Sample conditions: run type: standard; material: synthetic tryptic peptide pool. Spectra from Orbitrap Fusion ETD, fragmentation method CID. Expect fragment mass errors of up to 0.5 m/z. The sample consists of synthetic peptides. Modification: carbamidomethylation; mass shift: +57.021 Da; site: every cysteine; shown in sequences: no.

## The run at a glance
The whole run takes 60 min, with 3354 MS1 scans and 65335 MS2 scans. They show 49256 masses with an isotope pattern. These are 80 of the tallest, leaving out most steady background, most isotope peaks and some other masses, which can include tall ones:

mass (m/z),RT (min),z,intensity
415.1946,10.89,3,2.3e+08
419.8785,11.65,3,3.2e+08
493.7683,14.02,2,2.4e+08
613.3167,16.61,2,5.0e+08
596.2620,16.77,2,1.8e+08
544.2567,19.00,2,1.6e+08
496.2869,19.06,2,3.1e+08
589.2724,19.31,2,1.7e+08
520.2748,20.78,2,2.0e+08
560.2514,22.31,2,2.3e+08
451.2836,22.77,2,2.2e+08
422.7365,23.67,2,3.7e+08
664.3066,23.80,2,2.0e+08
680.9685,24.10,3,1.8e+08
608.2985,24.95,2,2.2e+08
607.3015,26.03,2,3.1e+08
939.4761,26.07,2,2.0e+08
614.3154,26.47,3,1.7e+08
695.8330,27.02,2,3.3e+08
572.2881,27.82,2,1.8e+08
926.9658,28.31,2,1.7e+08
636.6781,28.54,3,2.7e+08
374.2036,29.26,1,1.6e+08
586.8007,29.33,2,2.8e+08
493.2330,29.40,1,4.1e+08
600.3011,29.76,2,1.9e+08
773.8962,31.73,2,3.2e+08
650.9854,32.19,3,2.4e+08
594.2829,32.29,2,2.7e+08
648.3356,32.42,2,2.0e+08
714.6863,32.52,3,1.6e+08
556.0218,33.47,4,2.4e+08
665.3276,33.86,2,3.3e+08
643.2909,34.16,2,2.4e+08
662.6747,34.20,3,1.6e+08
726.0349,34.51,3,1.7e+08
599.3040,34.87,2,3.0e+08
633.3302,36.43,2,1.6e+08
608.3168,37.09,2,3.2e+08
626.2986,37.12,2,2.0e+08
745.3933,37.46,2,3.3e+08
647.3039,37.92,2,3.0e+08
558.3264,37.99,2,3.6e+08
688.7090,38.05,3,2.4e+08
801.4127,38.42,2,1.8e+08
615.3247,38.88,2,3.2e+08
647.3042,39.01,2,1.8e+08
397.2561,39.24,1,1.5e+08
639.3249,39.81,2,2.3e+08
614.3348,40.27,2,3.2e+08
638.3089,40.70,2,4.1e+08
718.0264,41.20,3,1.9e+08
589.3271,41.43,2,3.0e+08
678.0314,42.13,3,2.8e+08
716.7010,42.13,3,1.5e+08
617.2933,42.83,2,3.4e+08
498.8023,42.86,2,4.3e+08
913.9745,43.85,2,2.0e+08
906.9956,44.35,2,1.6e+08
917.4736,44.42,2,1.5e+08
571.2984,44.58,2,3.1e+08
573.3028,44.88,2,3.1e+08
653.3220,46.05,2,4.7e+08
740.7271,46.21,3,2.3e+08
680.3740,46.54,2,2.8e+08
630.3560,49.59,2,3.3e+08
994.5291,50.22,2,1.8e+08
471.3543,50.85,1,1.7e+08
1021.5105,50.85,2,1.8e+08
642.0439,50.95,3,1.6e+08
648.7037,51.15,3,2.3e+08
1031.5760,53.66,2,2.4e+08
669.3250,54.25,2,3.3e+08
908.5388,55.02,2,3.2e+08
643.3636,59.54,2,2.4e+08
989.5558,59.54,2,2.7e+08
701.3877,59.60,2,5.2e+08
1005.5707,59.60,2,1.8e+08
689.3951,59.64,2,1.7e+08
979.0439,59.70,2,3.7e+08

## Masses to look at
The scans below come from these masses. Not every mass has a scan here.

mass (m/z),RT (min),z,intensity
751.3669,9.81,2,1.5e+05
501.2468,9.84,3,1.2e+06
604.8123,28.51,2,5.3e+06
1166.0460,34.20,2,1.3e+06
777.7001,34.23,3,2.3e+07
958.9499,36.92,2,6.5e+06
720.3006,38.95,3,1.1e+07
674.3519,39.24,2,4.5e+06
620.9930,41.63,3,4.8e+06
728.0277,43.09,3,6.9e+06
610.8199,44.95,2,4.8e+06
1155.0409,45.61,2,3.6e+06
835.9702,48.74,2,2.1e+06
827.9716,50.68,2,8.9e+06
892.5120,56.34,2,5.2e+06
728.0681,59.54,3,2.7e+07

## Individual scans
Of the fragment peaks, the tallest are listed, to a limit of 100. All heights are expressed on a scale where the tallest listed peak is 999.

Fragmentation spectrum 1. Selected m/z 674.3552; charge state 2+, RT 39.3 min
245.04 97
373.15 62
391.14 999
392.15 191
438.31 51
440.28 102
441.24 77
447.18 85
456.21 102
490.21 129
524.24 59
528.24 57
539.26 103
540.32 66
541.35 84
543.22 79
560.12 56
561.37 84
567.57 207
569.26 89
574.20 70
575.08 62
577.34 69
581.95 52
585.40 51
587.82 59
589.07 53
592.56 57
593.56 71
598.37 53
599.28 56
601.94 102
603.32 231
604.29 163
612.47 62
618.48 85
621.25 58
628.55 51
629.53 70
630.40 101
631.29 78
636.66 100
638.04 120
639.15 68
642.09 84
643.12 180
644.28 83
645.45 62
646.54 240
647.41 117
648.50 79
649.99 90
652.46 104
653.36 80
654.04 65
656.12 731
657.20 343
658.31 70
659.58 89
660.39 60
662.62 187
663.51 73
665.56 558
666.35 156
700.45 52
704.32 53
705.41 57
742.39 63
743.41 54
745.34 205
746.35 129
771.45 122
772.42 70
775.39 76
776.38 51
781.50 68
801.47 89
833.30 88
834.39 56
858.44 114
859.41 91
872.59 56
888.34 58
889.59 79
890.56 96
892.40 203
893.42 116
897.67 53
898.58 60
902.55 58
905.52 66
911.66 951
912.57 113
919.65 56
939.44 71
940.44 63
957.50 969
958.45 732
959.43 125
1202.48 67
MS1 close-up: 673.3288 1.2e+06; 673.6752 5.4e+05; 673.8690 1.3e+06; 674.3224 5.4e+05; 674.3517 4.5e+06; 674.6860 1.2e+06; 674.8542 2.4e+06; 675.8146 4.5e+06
What it could be: {"VDLKFPASVPM[Oxidation]GA": "99%"}
Peaks accounted for: y4 at 391.14; y5 at 490.21; y6 at 577.34; y8 at 745.34; y9 at 892.40; y11²⁺ at 567.57; b4 at 456.21; b5 at 603.32; b6 at 700.45; b7 at 771.45; b8 at 858.44; b9 at 957.50; y4-H2O at 373.15; b4-H2O at 438.31; b5-H2O at 585.40; b9-H2O at 939.44; p-H2O²⁺ at 665.56; y4 M+1 at 392.15; y8 M+1 at 746.35; b7 M+1 at 772.42; y9 M+1 at 893.42; b9 M+1 at 958.45

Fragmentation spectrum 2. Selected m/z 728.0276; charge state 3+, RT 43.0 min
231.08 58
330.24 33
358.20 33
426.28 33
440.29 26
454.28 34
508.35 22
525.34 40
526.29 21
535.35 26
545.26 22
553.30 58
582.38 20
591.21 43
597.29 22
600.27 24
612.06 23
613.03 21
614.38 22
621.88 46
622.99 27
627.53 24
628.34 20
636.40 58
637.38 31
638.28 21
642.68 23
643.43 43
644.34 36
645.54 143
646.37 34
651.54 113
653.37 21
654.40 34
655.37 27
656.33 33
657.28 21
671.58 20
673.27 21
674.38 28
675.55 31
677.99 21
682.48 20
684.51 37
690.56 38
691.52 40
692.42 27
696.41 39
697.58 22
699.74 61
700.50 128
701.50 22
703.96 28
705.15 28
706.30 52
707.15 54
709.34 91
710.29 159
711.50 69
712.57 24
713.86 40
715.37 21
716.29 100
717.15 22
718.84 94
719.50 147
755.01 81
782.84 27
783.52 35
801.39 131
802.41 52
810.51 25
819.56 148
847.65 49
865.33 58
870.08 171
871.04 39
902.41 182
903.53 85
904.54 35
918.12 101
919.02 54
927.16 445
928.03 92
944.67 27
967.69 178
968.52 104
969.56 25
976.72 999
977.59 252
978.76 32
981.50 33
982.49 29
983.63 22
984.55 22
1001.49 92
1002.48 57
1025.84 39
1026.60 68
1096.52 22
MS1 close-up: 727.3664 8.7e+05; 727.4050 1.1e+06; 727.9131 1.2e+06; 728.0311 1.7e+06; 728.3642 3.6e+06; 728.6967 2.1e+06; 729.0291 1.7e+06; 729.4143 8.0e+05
What it could be: {"MVVNTESNVLM[Oxidation]FQFEHIK": "99%"}
Peaks accounted for: y6 at 801.39; y12²⁺ at 755.01; y13²⁺ at 819.56; y14²⁺ at 870.08; y15²⁺ at 927.16; y16²⁺ at 976.72; y16³⁺ at 651.54; b2 at 231.08; b3 at 330.24; b5 at 545.26; b6 at 674.38; y15-H2O²⁺ at 918.12; y16-H2O²⁺ at 967.69; y10-H2O²⁺ or y16-H2O³⁺ at 645.54; y6 M+1 at 802.41

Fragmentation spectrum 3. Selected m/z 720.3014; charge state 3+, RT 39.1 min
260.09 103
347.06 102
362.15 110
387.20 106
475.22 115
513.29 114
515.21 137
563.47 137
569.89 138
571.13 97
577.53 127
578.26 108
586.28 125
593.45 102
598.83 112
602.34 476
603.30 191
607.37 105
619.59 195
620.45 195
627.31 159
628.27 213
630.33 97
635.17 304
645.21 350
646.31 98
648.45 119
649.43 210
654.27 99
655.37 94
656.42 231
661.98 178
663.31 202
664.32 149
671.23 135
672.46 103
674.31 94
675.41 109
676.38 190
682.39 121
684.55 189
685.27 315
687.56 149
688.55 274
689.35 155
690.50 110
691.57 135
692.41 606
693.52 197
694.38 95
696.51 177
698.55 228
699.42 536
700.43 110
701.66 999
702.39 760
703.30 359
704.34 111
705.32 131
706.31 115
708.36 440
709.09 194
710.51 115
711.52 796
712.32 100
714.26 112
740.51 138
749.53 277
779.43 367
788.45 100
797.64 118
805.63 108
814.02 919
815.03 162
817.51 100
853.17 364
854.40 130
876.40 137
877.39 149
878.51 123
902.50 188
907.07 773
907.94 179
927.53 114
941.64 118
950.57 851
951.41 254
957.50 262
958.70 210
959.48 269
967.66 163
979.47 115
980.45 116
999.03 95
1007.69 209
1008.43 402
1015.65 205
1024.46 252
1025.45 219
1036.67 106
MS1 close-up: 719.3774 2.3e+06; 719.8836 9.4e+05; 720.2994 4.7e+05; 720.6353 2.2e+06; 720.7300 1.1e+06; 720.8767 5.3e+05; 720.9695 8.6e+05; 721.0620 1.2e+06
What it could be: {"SGDSWEELEDYDFGASHSK": "99%"}
Peaks accounted for: y6 at 586.28; y12²⁺ at 685.27; y13²⁺ at 749.53; y14²⁺ at 814.02; y15²⁺ at 907.07; y16²⁺ at 950.57; y18²⁺ at 1036.67; b3 at 260.09; b4 at 347.06; b11²⁺ at 656.42; b5-H2O at 515.21

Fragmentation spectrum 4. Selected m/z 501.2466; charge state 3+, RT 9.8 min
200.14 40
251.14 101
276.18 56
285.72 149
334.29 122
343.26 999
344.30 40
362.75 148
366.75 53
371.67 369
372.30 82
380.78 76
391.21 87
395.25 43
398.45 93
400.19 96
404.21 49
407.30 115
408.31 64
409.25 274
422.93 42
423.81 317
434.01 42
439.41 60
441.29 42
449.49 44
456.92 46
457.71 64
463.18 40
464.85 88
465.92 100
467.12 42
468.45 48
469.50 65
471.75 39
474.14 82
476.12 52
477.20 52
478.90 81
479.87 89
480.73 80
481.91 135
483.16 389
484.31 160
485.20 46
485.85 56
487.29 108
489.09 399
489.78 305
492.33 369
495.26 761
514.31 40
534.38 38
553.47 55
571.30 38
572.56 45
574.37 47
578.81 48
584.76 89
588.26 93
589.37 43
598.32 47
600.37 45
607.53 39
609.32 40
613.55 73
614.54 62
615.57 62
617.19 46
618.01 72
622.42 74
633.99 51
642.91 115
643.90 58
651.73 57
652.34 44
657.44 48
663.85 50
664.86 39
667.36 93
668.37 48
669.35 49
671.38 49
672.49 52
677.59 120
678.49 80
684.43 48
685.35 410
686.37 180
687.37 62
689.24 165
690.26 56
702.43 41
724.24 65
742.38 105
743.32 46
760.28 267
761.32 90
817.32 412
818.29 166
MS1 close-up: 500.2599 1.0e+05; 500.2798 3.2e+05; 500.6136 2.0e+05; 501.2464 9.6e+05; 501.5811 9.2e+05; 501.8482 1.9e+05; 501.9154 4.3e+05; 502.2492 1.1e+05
What it could be: {"AKASSEDAGPSPQTR": "99%"}
Peaks accounted for: y2 at 276.18; y3 at 404.21; y4²⁺ at 251.14; y5 at 588.26; y6 at 685.35; y6²⁺ at 343.26; y7 at 742.38; y7²⁺ at 371.67; y8²⁺ at 407.30; y9²⁺ at 464.85; b2 at 200.14; b7 at 689.24; b8 at 760.28; b9 at 817.32; b9²⁺ at 409.25; y6-H2O at 667.36; y7-H2O²⁺ at 362.75; y13-H2O²⁺ at 642.91; b9-H2O²⁺ at 400.19; b11-H2O²⁺ at 492.33; p-H2O³⁺ at 495.26; y5 M+1 at 589.37; y6 M+1 at 686.37; b7 M+1 at 690.26; b8 M+1 at 761.32; b9 M+1 at 818.29

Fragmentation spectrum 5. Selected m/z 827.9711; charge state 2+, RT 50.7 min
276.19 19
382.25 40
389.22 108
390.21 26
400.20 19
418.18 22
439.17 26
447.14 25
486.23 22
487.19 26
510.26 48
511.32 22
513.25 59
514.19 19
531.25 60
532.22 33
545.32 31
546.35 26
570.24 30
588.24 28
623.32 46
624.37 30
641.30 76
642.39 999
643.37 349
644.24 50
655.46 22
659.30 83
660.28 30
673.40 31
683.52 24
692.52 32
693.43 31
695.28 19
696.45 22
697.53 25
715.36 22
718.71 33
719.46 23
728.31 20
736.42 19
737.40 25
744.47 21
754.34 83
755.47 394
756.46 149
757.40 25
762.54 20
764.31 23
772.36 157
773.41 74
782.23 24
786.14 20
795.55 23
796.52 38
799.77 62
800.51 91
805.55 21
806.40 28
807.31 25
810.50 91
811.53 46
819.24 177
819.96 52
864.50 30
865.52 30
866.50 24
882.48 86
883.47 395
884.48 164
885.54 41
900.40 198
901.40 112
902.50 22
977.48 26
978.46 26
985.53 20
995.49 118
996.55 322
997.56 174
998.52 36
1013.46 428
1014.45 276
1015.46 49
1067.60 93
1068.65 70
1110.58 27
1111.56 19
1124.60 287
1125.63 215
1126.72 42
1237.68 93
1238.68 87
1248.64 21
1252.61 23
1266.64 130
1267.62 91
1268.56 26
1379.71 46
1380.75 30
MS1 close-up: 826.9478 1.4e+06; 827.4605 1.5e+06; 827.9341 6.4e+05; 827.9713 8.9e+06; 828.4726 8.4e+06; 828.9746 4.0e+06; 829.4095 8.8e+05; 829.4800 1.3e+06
What it could be: {"MSAGALGALQLPGVLTR": "99%"}
Peaks accounted for: y2 at 276.19; y3 at 389.22; y5 at 545.32; y6 at 642.39; y7 at 755.47; y8 at 883.47; y9 at 996.55; y10 at 1067.60; y11 at 1124.60; y12 at 1237.68; b5 at 418.18; b6 at 531.25; b7 at 588.24; b8 at 659.30; b9 at 772.36; b10 at 900.40; b11 at 1013.46; b12 at 1110.58; b14 at 1266.64; b15 at 1379.71; y7-H2O at 737.40; y8-H2O at 865.52; b5-H2O at 400.20; b6-H2O at 513.25; b7-H2O at 570.24; b8-H2O at 641.30; b9-H2O at 754.34; b10-H2O at 882.48; b11-H2O at 995.49; b14-H2O at 1248.64; p-H2O²⁺ at 819.24; y6 M+1 at 643.37; b8 M+1 at 660.28; y7 M+1 at 756.46; b9 M+1 at 773.41; y8 M+1 at 884.48; b10 M+1 at 901.40; y9 M+1 at 997.56; b11 M+1 at 1014.45; y10 M+1 at 1068.65; b12 M+1 at 1111.56; y11 M+1 at 1125.63; y12 M+1 at 1238.68; b14 M+1 at 1267.62; b15 M+1 at 1380.75

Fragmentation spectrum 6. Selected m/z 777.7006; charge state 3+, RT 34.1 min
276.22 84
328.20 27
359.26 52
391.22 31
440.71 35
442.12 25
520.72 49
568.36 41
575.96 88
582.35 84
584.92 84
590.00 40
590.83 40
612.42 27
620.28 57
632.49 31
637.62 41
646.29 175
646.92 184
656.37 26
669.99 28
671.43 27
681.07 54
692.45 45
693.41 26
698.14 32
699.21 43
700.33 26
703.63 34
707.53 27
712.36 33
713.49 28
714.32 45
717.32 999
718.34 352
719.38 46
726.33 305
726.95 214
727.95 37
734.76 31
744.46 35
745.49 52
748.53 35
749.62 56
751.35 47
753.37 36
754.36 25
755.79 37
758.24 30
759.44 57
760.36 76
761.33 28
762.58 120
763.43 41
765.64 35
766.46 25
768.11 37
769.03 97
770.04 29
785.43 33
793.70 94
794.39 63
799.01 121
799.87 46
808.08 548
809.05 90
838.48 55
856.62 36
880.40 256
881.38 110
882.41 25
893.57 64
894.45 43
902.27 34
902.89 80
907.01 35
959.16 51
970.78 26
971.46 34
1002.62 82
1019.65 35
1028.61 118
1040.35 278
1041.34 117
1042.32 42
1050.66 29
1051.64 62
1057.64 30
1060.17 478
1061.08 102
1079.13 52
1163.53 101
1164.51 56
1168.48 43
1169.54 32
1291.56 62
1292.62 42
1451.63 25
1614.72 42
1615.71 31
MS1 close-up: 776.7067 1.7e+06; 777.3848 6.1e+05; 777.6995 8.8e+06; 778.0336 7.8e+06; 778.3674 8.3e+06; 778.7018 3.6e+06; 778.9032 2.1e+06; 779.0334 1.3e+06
What it could be: {"VLDSLQHSPWQCYPTQDTR": "99%"}
Peaks accounted for: y2 at 276.22; y3 at 391.22; y5 at 620.28; y6 at 717.32; y8 at 1040.35; y8²⁺ at 520.72; y9 at 1168.48; y9²⁺ at 584.92; y13²⁺ at 838.48; y16²⁺ at 1002.62; y17²⁺ at 1060.17; b3 at 328.20; b6 at 656.37; b10 at 1163.53; b10²⁺ at 582.35; b11 at 1291.56; b11²⁺ at 646.29; b13 at 1614.72; b13²⁺ at 808.08; b15²⁺ at 907.01; b17²⁺ at 1028.61; b18²⁺ at 1079.13; y9-H2O²⁺ at 575.96; b13-H2O²⁺ at 799.01; y11²⁺ or b12²⁺ at 726.33; y7 or b8 at 880.40; y6 M+1 at 718.34; y8 M+1 at 1041.34; b10 M+1 at 1164.51; y9 M+1 at 1169.54; b11 M+1 at 1292.62; b13 M+1 at 1615.71

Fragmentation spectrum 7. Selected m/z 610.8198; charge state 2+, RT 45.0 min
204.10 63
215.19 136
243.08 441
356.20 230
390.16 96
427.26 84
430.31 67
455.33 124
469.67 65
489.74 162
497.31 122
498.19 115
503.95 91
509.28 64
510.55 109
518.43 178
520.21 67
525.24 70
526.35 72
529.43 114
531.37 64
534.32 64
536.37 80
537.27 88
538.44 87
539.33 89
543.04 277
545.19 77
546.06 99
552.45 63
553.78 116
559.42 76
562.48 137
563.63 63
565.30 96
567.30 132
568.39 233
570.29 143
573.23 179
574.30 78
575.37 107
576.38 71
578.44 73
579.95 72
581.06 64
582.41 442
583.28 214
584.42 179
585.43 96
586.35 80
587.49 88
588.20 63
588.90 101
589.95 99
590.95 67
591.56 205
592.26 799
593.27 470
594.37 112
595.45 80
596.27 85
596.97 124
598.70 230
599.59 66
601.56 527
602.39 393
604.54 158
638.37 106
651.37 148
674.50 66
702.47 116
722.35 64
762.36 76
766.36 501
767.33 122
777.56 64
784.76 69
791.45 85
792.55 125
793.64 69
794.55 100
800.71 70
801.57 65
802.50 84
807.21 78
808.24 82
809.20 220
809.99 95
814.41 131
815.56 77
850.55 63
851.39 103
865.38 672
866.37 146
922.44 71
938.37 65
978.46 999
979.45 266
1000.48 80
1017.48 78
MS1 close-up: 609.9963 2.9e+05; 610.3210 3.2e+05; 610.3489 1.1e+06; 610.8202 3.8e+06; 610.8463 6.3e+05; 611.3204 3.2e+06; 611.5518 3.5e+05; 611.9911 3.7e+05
What it could be: {"LEIVDNFWGK": "99%"}
Peaks accounted for: y2 at 204.10; y3 at 390.16; y4 at 537.27; y5 at 651.37; y6 at 766.36; y7 at 865.38; y8 at 978.46; y8²⁺ at 489.74; b2 at 243.08; b3 at 356.20; b4 at 455.33; b5 at 570.29; b8 at 1017.48; y4-NH3 at 520.21; b7-NH3 at 814.41; b8-NH3 at 1000.48; a2 at 215.19; a4 at 427.26; p-H2O²⁺ at 601.56; y6 M+1 at 767.33; b7-NH3 M+1 at 815.56; y7 M+1 at 866.37; y8 M+1 at 979.45

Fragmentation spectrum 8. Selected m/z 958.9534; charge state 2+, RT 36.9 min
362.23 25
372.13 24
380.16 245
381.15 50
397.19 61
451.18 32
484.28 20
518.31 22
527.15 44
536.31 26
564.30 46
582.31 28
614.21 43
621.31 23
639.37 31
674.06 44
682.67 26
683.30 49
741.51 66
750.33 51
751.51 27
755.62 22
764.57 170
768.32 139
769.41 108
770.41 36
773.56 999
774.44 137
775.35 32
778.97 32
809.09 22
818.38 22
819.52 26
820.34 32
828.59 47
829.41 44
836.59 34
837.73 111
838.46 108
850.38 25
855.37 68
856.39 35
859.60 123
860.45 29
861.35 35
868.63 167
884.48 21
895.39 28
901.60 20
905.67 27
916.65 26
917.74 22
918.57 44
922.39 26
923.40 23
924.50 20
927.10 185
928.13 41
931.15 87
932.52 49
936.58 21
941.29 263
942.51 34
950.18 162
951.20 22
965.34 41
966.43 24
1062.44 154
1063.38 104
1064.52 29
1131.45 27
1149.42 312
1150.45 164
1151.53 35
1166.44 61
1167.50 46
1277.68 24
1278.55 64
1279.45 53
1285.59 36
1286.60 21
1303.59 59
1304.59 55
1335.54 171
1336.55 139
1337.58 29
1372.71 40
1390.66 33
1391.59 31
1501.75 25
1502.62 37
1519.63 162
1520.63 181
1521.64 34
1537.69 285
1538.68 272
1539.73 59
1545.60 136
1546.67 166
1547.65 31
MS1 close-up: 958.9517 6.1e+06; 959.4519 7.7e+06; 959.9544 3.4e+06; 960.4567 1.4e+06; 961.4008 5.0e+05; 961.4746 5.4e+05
What it could be: {"ELEPLGESPHTLSM[Oxidation]PTY": "99%"}
Peaks accounted for: y3 at 380.16; y4 at 527.15; y5 at 614.21; y8 at 965.34; y9 at 1062.44; y10 at 1149.42; y11 at 1278.55; y12 at 1335.54; y14 at 1545.60; y14²⁺ at 773.56; y15²⁺ at 837.73; b3 at 372.13; b5 at 582.31; b6 at 639.37; b7 at 768.32; b8 at 855.37; b12 at 1303.59; b13 at 1390.66; b14 at 1537.69; b16²⁺ at 868.63; y10-H2O at 1131.45; b4-H2O at 451.18; b5-H2O at 564.30; b6-H2O at 621.31; b7-H2O at 750.33; b12-H2O at 1285.59; b13-H2O at 1372.71; b14-H2O at 1519.63; p-H2O²⁺ at 950.18; y3 M+1 at 381.15; b7-H2O M+1 at 751.51; b8 M+1 at 856.39; y8 M+1 at 966.43; y9 M+1 at 1063.38; y10 M+1 at 1150.45; y11 M+1 at 1279.45; b12-H2O M+1 at 1286.60; b12 M+1 at 1304.59; y12 M+1 at 1336.55; b13 M+1 at 1391.59; b14 M+1 at 1538.68

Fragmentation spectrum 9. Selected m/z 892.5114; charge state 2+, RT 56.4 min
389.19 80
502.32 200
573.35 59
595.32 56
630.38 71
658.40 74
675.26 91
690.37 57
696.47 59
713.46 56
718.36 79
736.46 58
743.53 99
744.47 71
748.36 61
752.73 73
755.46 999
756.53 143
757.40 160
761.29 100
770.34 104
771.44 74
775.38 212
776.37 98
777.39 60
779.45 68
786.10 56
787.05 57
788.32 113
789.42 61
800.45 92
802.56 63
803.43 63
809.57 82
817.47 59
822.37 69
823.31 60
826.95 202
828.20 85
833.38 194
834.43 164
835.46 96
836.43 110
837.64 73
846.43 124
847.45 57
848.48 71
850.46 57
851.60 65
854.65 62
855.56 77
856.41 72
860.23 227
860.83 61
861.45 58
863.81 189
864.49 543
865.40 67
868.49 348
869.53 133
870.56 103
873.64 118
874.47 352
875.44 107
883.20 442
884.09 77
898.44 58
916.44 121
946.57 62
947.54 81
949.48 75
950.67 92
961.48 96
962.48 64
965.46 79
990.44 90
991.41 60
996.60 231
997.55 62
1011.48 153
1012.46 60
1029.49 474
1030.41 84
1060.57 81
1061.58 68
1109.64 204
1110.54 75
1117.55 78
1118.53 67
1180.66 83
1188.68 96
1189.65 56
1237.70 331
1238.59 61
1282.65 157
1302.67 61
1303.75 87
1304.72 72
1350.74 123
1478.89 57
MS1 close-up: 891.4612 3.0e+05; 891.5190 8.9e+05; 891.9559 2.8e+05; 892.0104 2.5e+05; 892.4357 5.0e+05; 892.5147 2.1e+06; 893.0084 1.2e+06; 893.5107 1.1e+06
What it could be: {"M[Oxidation]SAGALGALQLPGVLTRL": "99%"}
Peaks accounted for: y3 at 389.19; y4 at 502.32; y6 at 658.40; y7 at 755.46; y8 at 868.49; y9 at 996.60; y10 at 1109.64; y11 at 1180.66; y12 at 1237.70; y13 at 1350.74; y15 at 1478.89; y16²⁺ at 775.38; b8 at 675.26; b9 at 788.32; b10 at 916.44; b11 at 1029.49; b14 at 1282.65; b17²⁺ at 826.95; y8-H2O at 850.46; y8-NH3 at 851.60; b9-H2O at 770.34; b10-H2O at 898.44; b11-H2O at 1011.48; p-H2O²⁺ at 883.20; y7 M+1 at 756.53; b9 M+1 at 789.42; y8 M+1 at 869.53; y9 M+1 at 997.55; b11 M+1 at 1030.41; y10 M+1 at 1110.54; y12 M+1 at 1238.59

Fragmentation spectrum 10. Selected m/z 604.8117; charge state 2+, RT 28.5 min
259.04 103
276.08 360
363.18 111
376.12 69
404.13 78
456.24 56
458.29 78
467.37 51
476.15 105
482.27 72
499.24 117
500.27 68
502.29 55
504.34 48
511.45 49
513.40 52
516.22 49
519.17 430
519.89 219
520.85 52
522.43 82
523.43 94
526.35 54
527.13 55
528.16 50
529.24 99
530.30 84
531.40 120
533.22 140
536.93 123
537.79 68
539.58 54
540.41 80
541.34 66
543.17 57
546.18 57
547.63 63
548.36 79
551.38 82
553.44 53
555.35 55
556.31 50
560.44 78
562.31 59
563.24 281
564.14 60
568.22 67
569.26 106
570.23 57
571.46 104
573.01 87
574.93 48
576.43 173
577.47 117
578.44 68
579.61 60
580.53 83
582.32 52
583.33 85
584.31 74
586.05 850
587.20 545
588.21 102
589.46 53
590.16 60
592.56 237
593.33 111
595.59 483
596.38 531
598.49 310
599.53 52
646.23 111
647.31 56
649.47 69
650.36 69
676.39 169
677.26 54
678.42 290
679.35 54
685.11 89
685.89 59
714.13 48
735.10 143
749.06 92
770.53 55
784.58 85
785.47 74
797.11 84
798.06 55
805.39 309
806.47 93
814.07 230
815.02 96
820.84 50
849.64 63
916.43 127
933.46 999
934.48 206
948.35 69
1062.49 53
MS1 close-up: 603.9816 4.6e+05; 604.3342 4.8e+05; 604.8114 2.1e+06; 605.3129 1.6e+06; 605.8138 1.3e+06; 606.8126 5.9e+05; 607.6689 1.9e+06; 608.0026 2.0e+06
What it could be: {"FQQELSLSEK": "99%"}
Peaks accounted for: y3 at 363.18; y4 at 476.15; y5 at 563.24; y6 at 676.39; y7 at 805.39; y8 at 933.46; y9²⁺ at 531.40; b3 at 404.13; b4 at 533.22; b5 at 646.23; b9 at 1062.49; b2-NH3 at 259.04; b4-NH3 at 516.22; a3 at 376.12; b2 or y2 at 276.08; b8-NH3 or y8-NH3 at 916.43; p-H2O²⁺ at 595.59; y5 M+1 at 564.14; b5 M+1 at 647.31; y6 M+1 at 677.26; y7 M+1 at 806.47; y8 M+1 at 934.48

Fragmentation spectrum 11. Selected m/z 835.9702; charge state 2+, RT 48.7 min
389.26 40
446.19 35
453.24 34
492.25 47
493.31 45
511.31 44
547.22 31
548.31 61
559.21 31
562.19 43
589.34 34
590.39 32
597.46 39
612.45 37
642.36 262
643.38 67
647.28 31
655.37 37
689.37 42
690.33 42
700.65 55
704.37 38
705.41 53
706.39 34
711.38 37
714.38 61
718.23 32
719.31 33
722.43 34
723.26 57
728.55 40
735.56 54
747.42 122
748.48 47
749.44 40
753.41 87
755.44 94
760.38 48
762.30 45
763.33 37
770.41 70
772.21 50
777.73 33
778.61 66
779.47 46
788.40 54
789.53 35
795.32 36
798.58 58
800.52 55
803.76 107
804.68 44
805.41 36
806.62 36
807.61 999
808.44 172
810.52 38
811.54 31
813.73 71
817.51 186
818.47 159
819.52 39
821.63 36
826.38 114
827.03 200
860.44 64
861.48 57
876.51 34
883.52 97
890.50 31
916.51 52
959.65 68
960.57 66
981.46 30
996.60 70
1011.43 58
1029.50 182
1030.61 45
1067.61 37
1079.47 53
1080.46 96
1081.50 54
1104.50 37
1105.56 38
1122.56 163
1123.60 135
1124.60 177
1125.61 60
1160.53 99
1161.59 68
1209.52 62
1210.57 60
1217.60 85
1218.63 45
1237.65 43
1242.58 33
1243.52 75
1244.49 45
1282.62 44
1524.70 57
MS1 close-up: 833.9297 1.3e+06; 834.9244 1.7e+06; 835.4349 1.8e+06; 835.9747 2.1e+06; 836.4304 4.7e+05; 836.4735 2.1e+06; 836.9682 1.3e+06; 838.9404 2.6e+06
Compared with scan 5, the neutral mass is about 16.00 Da heavier. The peaks in common include that scan's y3, y6, y7, y8, y9, y10, y11 and y12. Moved by the same mass: scan 5's b6 to 547.22, b9 to 788.40, b10 to 916.51, b11 to 1029.50, b14 to 1282.62.
What it could be: {"M[Oxidation]SAGALGALQLPGVLTR": "99%"}
Peaks accounted for: y3 at 389.26; y6 at 642.36; y7 at 755.44; y8 at 883.52; y9 at 996.60; y10 at 1067.61; y11 at 1124.60; y12 at 1237.65; b6 at 547.22; b9 at 788.40; b10 at 916.51; b11 at 1029.50; b14 at 1282.62; y16-H2O²⁺ at 753.41; b9-H2O at 770.41; b11-H2O at 1011.43; a8 at 647.28; a9 at 760.38; p-H2O²⁺ at 827.03; y6 M+1 at 643.38; b9 M+1 at 789.53; b11 M+1 at 1030.61; y11 M+1 at 1125.61

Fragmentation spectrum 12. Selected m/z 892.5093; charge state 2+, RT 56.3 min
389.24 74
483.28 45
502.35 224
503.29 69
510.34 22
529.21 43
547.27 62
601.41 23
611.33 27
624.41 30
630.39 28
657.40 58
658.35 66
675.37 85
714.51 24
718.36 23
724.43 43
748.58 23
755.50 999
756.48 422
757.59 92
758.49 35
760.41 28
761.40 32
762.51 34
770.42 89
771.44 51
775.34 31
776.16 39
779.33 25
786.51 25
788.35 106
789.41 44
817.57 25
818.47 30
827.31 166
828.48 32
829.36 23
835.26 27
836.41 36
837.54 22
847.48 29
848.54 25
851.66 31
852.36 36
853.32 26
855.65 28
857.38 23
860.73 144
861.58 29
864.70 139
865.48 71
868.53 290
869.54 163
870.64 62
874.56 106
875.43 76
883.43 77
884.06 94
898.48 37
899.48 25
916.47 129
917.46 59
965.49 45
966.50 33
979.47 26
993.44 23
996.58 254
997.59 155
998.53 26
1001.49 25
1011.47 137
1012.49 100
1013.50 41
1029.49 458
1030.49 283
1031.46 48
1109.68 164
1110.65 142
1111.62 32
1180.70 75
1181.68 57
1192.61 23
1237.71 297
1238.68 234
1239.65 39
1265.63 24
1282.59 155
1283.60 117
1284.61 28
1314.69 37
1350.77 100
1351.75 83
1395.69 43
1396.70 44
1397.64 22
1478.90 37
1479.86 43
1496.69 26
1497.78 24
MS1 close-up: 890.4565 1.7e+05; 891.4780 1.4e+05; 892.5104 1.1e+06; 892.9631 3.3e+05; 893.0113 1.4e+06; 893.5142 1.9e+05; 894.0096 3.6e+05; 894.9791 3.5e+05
Same precursor as scan 9 and at about the same time. Recurring here: scan 9's y7, y8, y9, y10, y11, y12, y13 and y15.
What it could be: {"M[Oxidation]SAGALGALQLPGVLTRL": "99%"}
Peaks accounted for: y3 at 389.24; y4 at 502.35; y5 at 601.41; y6 at 658.35; y7 at 755.50; y8 at 868.53; y9 at 996.58; y10 at 1109.68; y11 at 1180.70; y12 at 1237.71; y13 at 1350.77; y15 at 1478.90; b6 at 547.27; b8 at 675.37; b9 at 788.35; b10 at 916.47; b11 at 1029.49; b14 at 1282.59; b15 at 1395.69; b16 at 1496.69; b6-H2O at 529.21; b9-H2O at 770.42; b10-H2O at 898.48; b11-H2O at 1011.47; b14-NH3 at 1265.63; a9 at 760.41; a11 at 1001.49; y4 M+1 at 503.29; y7 M+1 at 756.48; b9-H2O M+1 at 771.44; b9 M+1 at 789.41; y8 M+1 at 869.54; b10 M+1 at 917.46; y9 M+1 at 997.59; b11 M+1 at 1030.49; y10 M+1 at 1110.65; y11 M+1 at 1181.68; y12 M+1 at 1238.68; b14 M+1 at 1283.60; y13 M+1 at 1351.75; b15 M+1 at 1396.70; b16 M+1 at 1497.78

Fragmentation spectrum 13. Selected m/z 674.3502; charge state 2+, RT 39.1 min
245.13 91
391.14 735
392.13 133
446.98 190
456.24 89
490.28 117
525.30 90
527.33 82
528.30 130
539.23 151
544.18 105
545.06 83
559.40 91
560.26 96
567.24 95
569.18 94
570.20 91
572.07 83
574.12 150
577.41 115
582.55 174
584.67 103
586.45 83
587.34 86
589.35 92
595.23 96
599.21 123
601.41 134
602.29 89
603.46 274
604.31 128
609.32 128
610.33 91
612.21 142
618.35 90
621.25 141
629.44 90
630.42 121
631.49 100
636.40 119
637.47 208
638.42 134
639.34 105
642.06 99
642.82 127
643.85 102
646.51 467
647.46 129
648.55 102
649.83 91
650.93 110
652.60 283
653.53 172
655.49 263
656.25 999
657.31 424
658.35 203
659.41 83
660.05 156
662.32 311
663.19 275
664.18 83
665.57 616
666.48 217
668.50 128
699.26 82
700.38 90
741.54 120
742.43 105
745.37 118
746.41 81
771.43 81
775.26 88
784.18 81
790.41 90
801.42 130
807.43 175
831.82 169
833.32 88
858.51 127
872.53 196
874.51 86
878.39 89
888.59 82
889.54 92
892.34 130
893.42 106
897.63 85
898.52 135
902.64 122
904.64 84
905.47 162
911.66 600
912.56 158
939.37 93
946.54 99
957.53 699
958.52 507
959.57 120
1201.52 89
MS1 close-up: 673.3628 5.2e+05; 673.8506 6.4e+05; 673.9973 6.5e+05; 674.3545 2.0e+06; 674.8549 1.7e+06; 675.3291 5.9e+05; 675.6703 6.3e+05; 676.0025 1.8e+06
The same precursor as scan 1 and at about the same time. The peaks in common include that scan's b7, b8, b9, y4, y5, y6, y8 and y9.
What it could be: {"VDLKFPASVPM[Oxidation]GA": "99%"}
Peaks accounted for: y4 at 391.14; y5 at 490.28; y6 at 577.41; y8 at 745.37; y9 at 892.34; b4 at 456.24; b5 at 603.46; b6 at 700.38; b7 at 771.43; b8 at 858.51; b9 at 957.53; b11 at 1201.52; b5-NH3 at 586.45; p-H2O²⁺ at 665.57; y4 M+1 at 392.13; b5 M+1 at 604.31; b9 M+1 at 958.52

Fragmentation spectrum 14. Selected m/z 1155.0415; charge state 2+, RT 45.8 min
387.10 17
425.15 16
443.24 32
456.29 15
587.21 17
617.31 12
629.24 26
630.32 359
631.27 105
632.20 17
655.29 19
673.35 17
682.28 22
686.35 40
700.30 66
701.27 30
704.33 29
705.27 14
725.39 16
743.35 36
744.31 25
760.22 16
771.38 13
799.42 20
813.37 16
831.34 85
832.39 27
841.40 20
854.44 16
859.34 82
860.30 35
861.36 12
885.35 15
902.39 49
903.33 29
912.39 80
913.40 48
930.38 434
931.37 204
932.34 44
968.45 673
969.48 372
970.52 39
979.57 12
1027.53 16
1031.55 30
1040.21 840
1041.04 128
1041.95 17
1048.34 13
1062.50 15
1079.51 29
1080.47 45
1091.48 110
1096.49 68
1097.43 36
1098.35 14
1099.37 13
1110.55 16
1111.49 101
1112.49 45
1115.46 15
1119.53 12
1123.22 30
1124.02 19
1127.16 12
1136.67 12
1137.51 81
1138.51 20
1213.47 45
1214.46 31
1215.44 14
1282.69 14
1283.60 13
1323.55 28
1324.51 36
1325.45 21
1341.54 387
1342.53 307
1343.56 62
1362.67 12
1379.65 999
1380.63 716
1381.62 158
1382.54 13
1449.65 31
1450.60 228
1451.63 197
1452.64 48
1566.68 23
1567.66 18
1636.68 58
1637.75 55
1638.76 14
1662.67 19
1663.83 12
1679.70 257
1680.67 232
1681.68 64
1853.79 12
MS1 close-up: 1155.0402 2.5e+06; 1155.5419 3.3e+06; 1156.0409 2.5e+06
What it could be: {"MVPESEWAPWQPQLPCEPK": "99%"}
Peaks accounted for: y5 at 630.32; y6 at 743.35; y8 at 968.45; y9 at 1096.49; y11 at 1379.65; y12 at 1450.60; y13 at 1636.68; y17²⁺ at 1040.21; b7 at 859.34; b8 at 930.38; b10 at 1213.47; b11 at 1341.54; b13 at 1566.68; b14 at 1679.70; y9-NH3 at 1079.51; y18-H2O²⁺ at 1080.47; b8-H2O at 912.39; b11-H2O at 1323.55; b11-NH3 at 1324.51; a7 at 831.34; a8 at 902.39; y5 M+1 at 631.27; b7 M+1 at 860.30; b8-H2O M+1 at 913.40; b8 M+1 at 931.37; y8 M+1 at 969.48; y9 M+1 at 1097.43; b10 M+1 at 1214.46; b11-NH3 M+1 at 1325.45; b11 M+1 at 1342.53; y11 M+1 at 1380.63; y12 M+1 at 1451.63; b13 M+1 at 1567.66; y13 M+1 at 1637.75; b14 M+1 at 1680.67

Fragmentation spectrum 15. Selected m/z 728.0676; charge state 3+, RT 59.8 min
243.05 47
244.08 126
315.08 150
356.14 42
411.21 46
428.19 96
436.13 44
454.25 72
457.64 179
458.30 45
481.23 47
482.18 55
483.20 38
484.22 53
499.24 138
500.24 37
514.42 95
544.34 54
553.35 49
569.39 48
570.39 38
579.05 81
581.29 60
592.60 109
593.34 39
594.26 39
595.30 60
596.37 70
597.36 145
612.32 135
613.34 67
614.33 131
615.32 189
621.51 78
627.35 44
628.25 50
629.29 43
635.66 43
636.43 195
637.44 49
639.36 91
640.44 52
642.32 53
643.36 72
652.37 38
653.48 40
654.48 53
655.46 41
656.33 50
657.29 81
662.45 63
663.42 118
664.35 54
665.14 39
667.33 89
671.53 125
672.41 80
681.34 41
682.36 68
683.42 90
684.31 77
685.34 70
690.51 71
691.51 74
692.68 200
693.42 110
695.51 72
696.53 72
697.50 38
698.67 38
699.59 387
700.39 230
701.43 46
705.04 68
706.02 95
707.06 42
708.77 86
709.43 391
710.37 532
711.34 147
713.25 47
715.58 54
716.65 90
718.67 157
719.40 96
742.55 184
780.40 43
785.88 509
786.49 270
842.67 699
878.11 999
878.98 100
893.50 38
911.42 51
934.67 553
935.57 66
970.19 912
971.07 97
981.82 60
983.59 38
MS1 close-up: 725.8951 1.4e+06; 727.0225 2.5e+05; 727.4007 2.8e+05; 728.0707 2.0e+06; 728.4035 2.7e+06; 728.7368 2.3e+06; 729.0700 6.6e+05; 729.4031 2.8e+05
What it could be: {"DQALAISVLDELPRELFPR": "99%"}
Peaks accounted for: y9²⁺ at 579.05; y10²⁺ at 636.43; y12²⁺ at 742.55; y13²⁺ at 785.88; y14²⁺ at 842.67; y15²⁺ at 878.11; y16²⁺ at 934.67; y17²⁺ at 970.19; b2 at 244.08; b3 at 315.08; b4 at 428.19; b5 at 499.24; b6 at 612.32; b9 at 911.42; b13²⁺ at 683.42; y5-H2O at 643.36; b4-NH3 at 411.21; b5-H2O at 481.23; b5-NH3 at 482.18; b6-NH3 at 595.30; b7-H2O at 681.34; b7-NH3 at 682.36; b8-H2O at 780.40; b5 M+1 at 500.24; b6 M+1 at 613.34

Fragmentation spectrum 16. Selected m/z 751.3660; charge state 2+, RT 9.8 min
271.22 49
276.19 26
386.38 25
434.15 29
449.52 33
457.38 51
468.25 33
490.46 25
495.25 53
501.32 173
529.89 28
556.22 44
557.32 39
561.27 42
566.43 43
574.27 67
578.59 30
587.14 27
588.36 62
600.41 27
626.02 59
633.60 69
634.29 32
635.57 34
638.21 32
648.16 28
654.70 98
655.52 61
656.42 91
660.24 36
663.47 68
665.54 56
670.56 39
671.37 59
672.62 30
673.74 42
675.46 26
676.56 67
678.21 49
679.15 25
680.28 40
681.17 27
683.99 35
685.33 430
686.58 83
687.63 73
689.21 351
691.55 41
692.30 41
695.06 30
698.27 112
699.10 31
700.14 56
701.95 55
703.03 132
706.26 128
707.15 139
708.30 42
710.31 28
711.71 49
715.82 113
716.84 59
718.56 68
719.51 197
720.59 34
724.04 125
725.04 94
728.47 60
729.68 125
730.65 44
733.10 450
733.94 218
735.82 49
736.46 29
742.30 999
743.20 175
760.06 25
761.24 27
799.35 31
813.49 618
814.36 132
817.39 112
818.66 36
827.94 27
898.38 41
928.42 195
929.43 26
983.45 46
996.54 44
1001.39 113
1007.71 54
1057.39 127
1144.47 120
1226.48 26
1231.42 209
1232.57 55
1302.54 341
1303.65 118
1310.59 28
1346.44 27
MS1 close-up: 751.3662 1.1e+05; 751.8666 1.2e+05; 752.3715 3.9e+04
Same neutral mass as scan 4, at another charge and at about the same time. The peaks in common include that scan's b7, b9, y2, y5 and y6.
What it could be: {"AKASSEDAGPSPQTR": "99%"}
Peaks accounted for: y2 at 276.19; y4 at 501.32; y5 at 588.36; y6 at 685.33; y8 at 813.49; y9 at 928.42; y10 at 1057.39; y11 at 1144.47; y12 at 1231.42; y13 at 1302.54; y14²⁺ at 715.82; b3 at 271.22; b6 at 574.27; b7 at 689.21; b9 at 817.39; b11 at 1001.39; b13 at 1226.48; b6-H2O at 556.22; b9-H2O at 799.35; b11-H2O at 983.45; b14-NH3 at 1310.59; y8 M+1 at 814.36; y9 M+1 at 929.43; y12 M+1 at 1232.57; y13 M+1 at 1303.65

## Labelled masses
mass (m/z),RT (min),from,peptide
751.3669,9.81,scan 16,AKASSEDAGPSPQTR
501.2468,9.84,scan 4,AKASSEDAGPSPQTR
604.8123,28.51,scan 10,FQQELSLSEK
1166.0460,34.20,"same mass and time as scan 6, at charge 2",VLDSLQHSPWQCYPTQDTR
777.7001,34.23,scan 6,VLDSLQHSPWQCYPTQDTR
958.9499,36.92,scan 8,ELEPLGESPHTLSM[Oxidation]PTY
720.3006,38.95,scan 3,SGDSWEELEDYDFGASHSK
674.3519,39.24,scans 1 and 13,VDLKFPASVPM[Oxidation]GA
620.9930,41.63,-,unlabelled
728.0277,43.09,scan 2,MVVNTESNVLM[Oxidation]FQFEHIK
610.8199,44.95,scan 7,LEIVDNFWGK
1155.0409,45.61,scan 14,MVPESEWAPWQPQLPCEPK
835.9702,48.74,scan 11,M[Oxidation]SAGALGALQLPGVLTR
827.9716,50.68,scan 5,MSAGALGALQLPGVLTR
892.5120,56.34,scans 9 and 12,M[Oxidation]SAGALGALQLPGVLTRL
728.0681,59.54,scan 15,DQALAISVLDELPRELFPR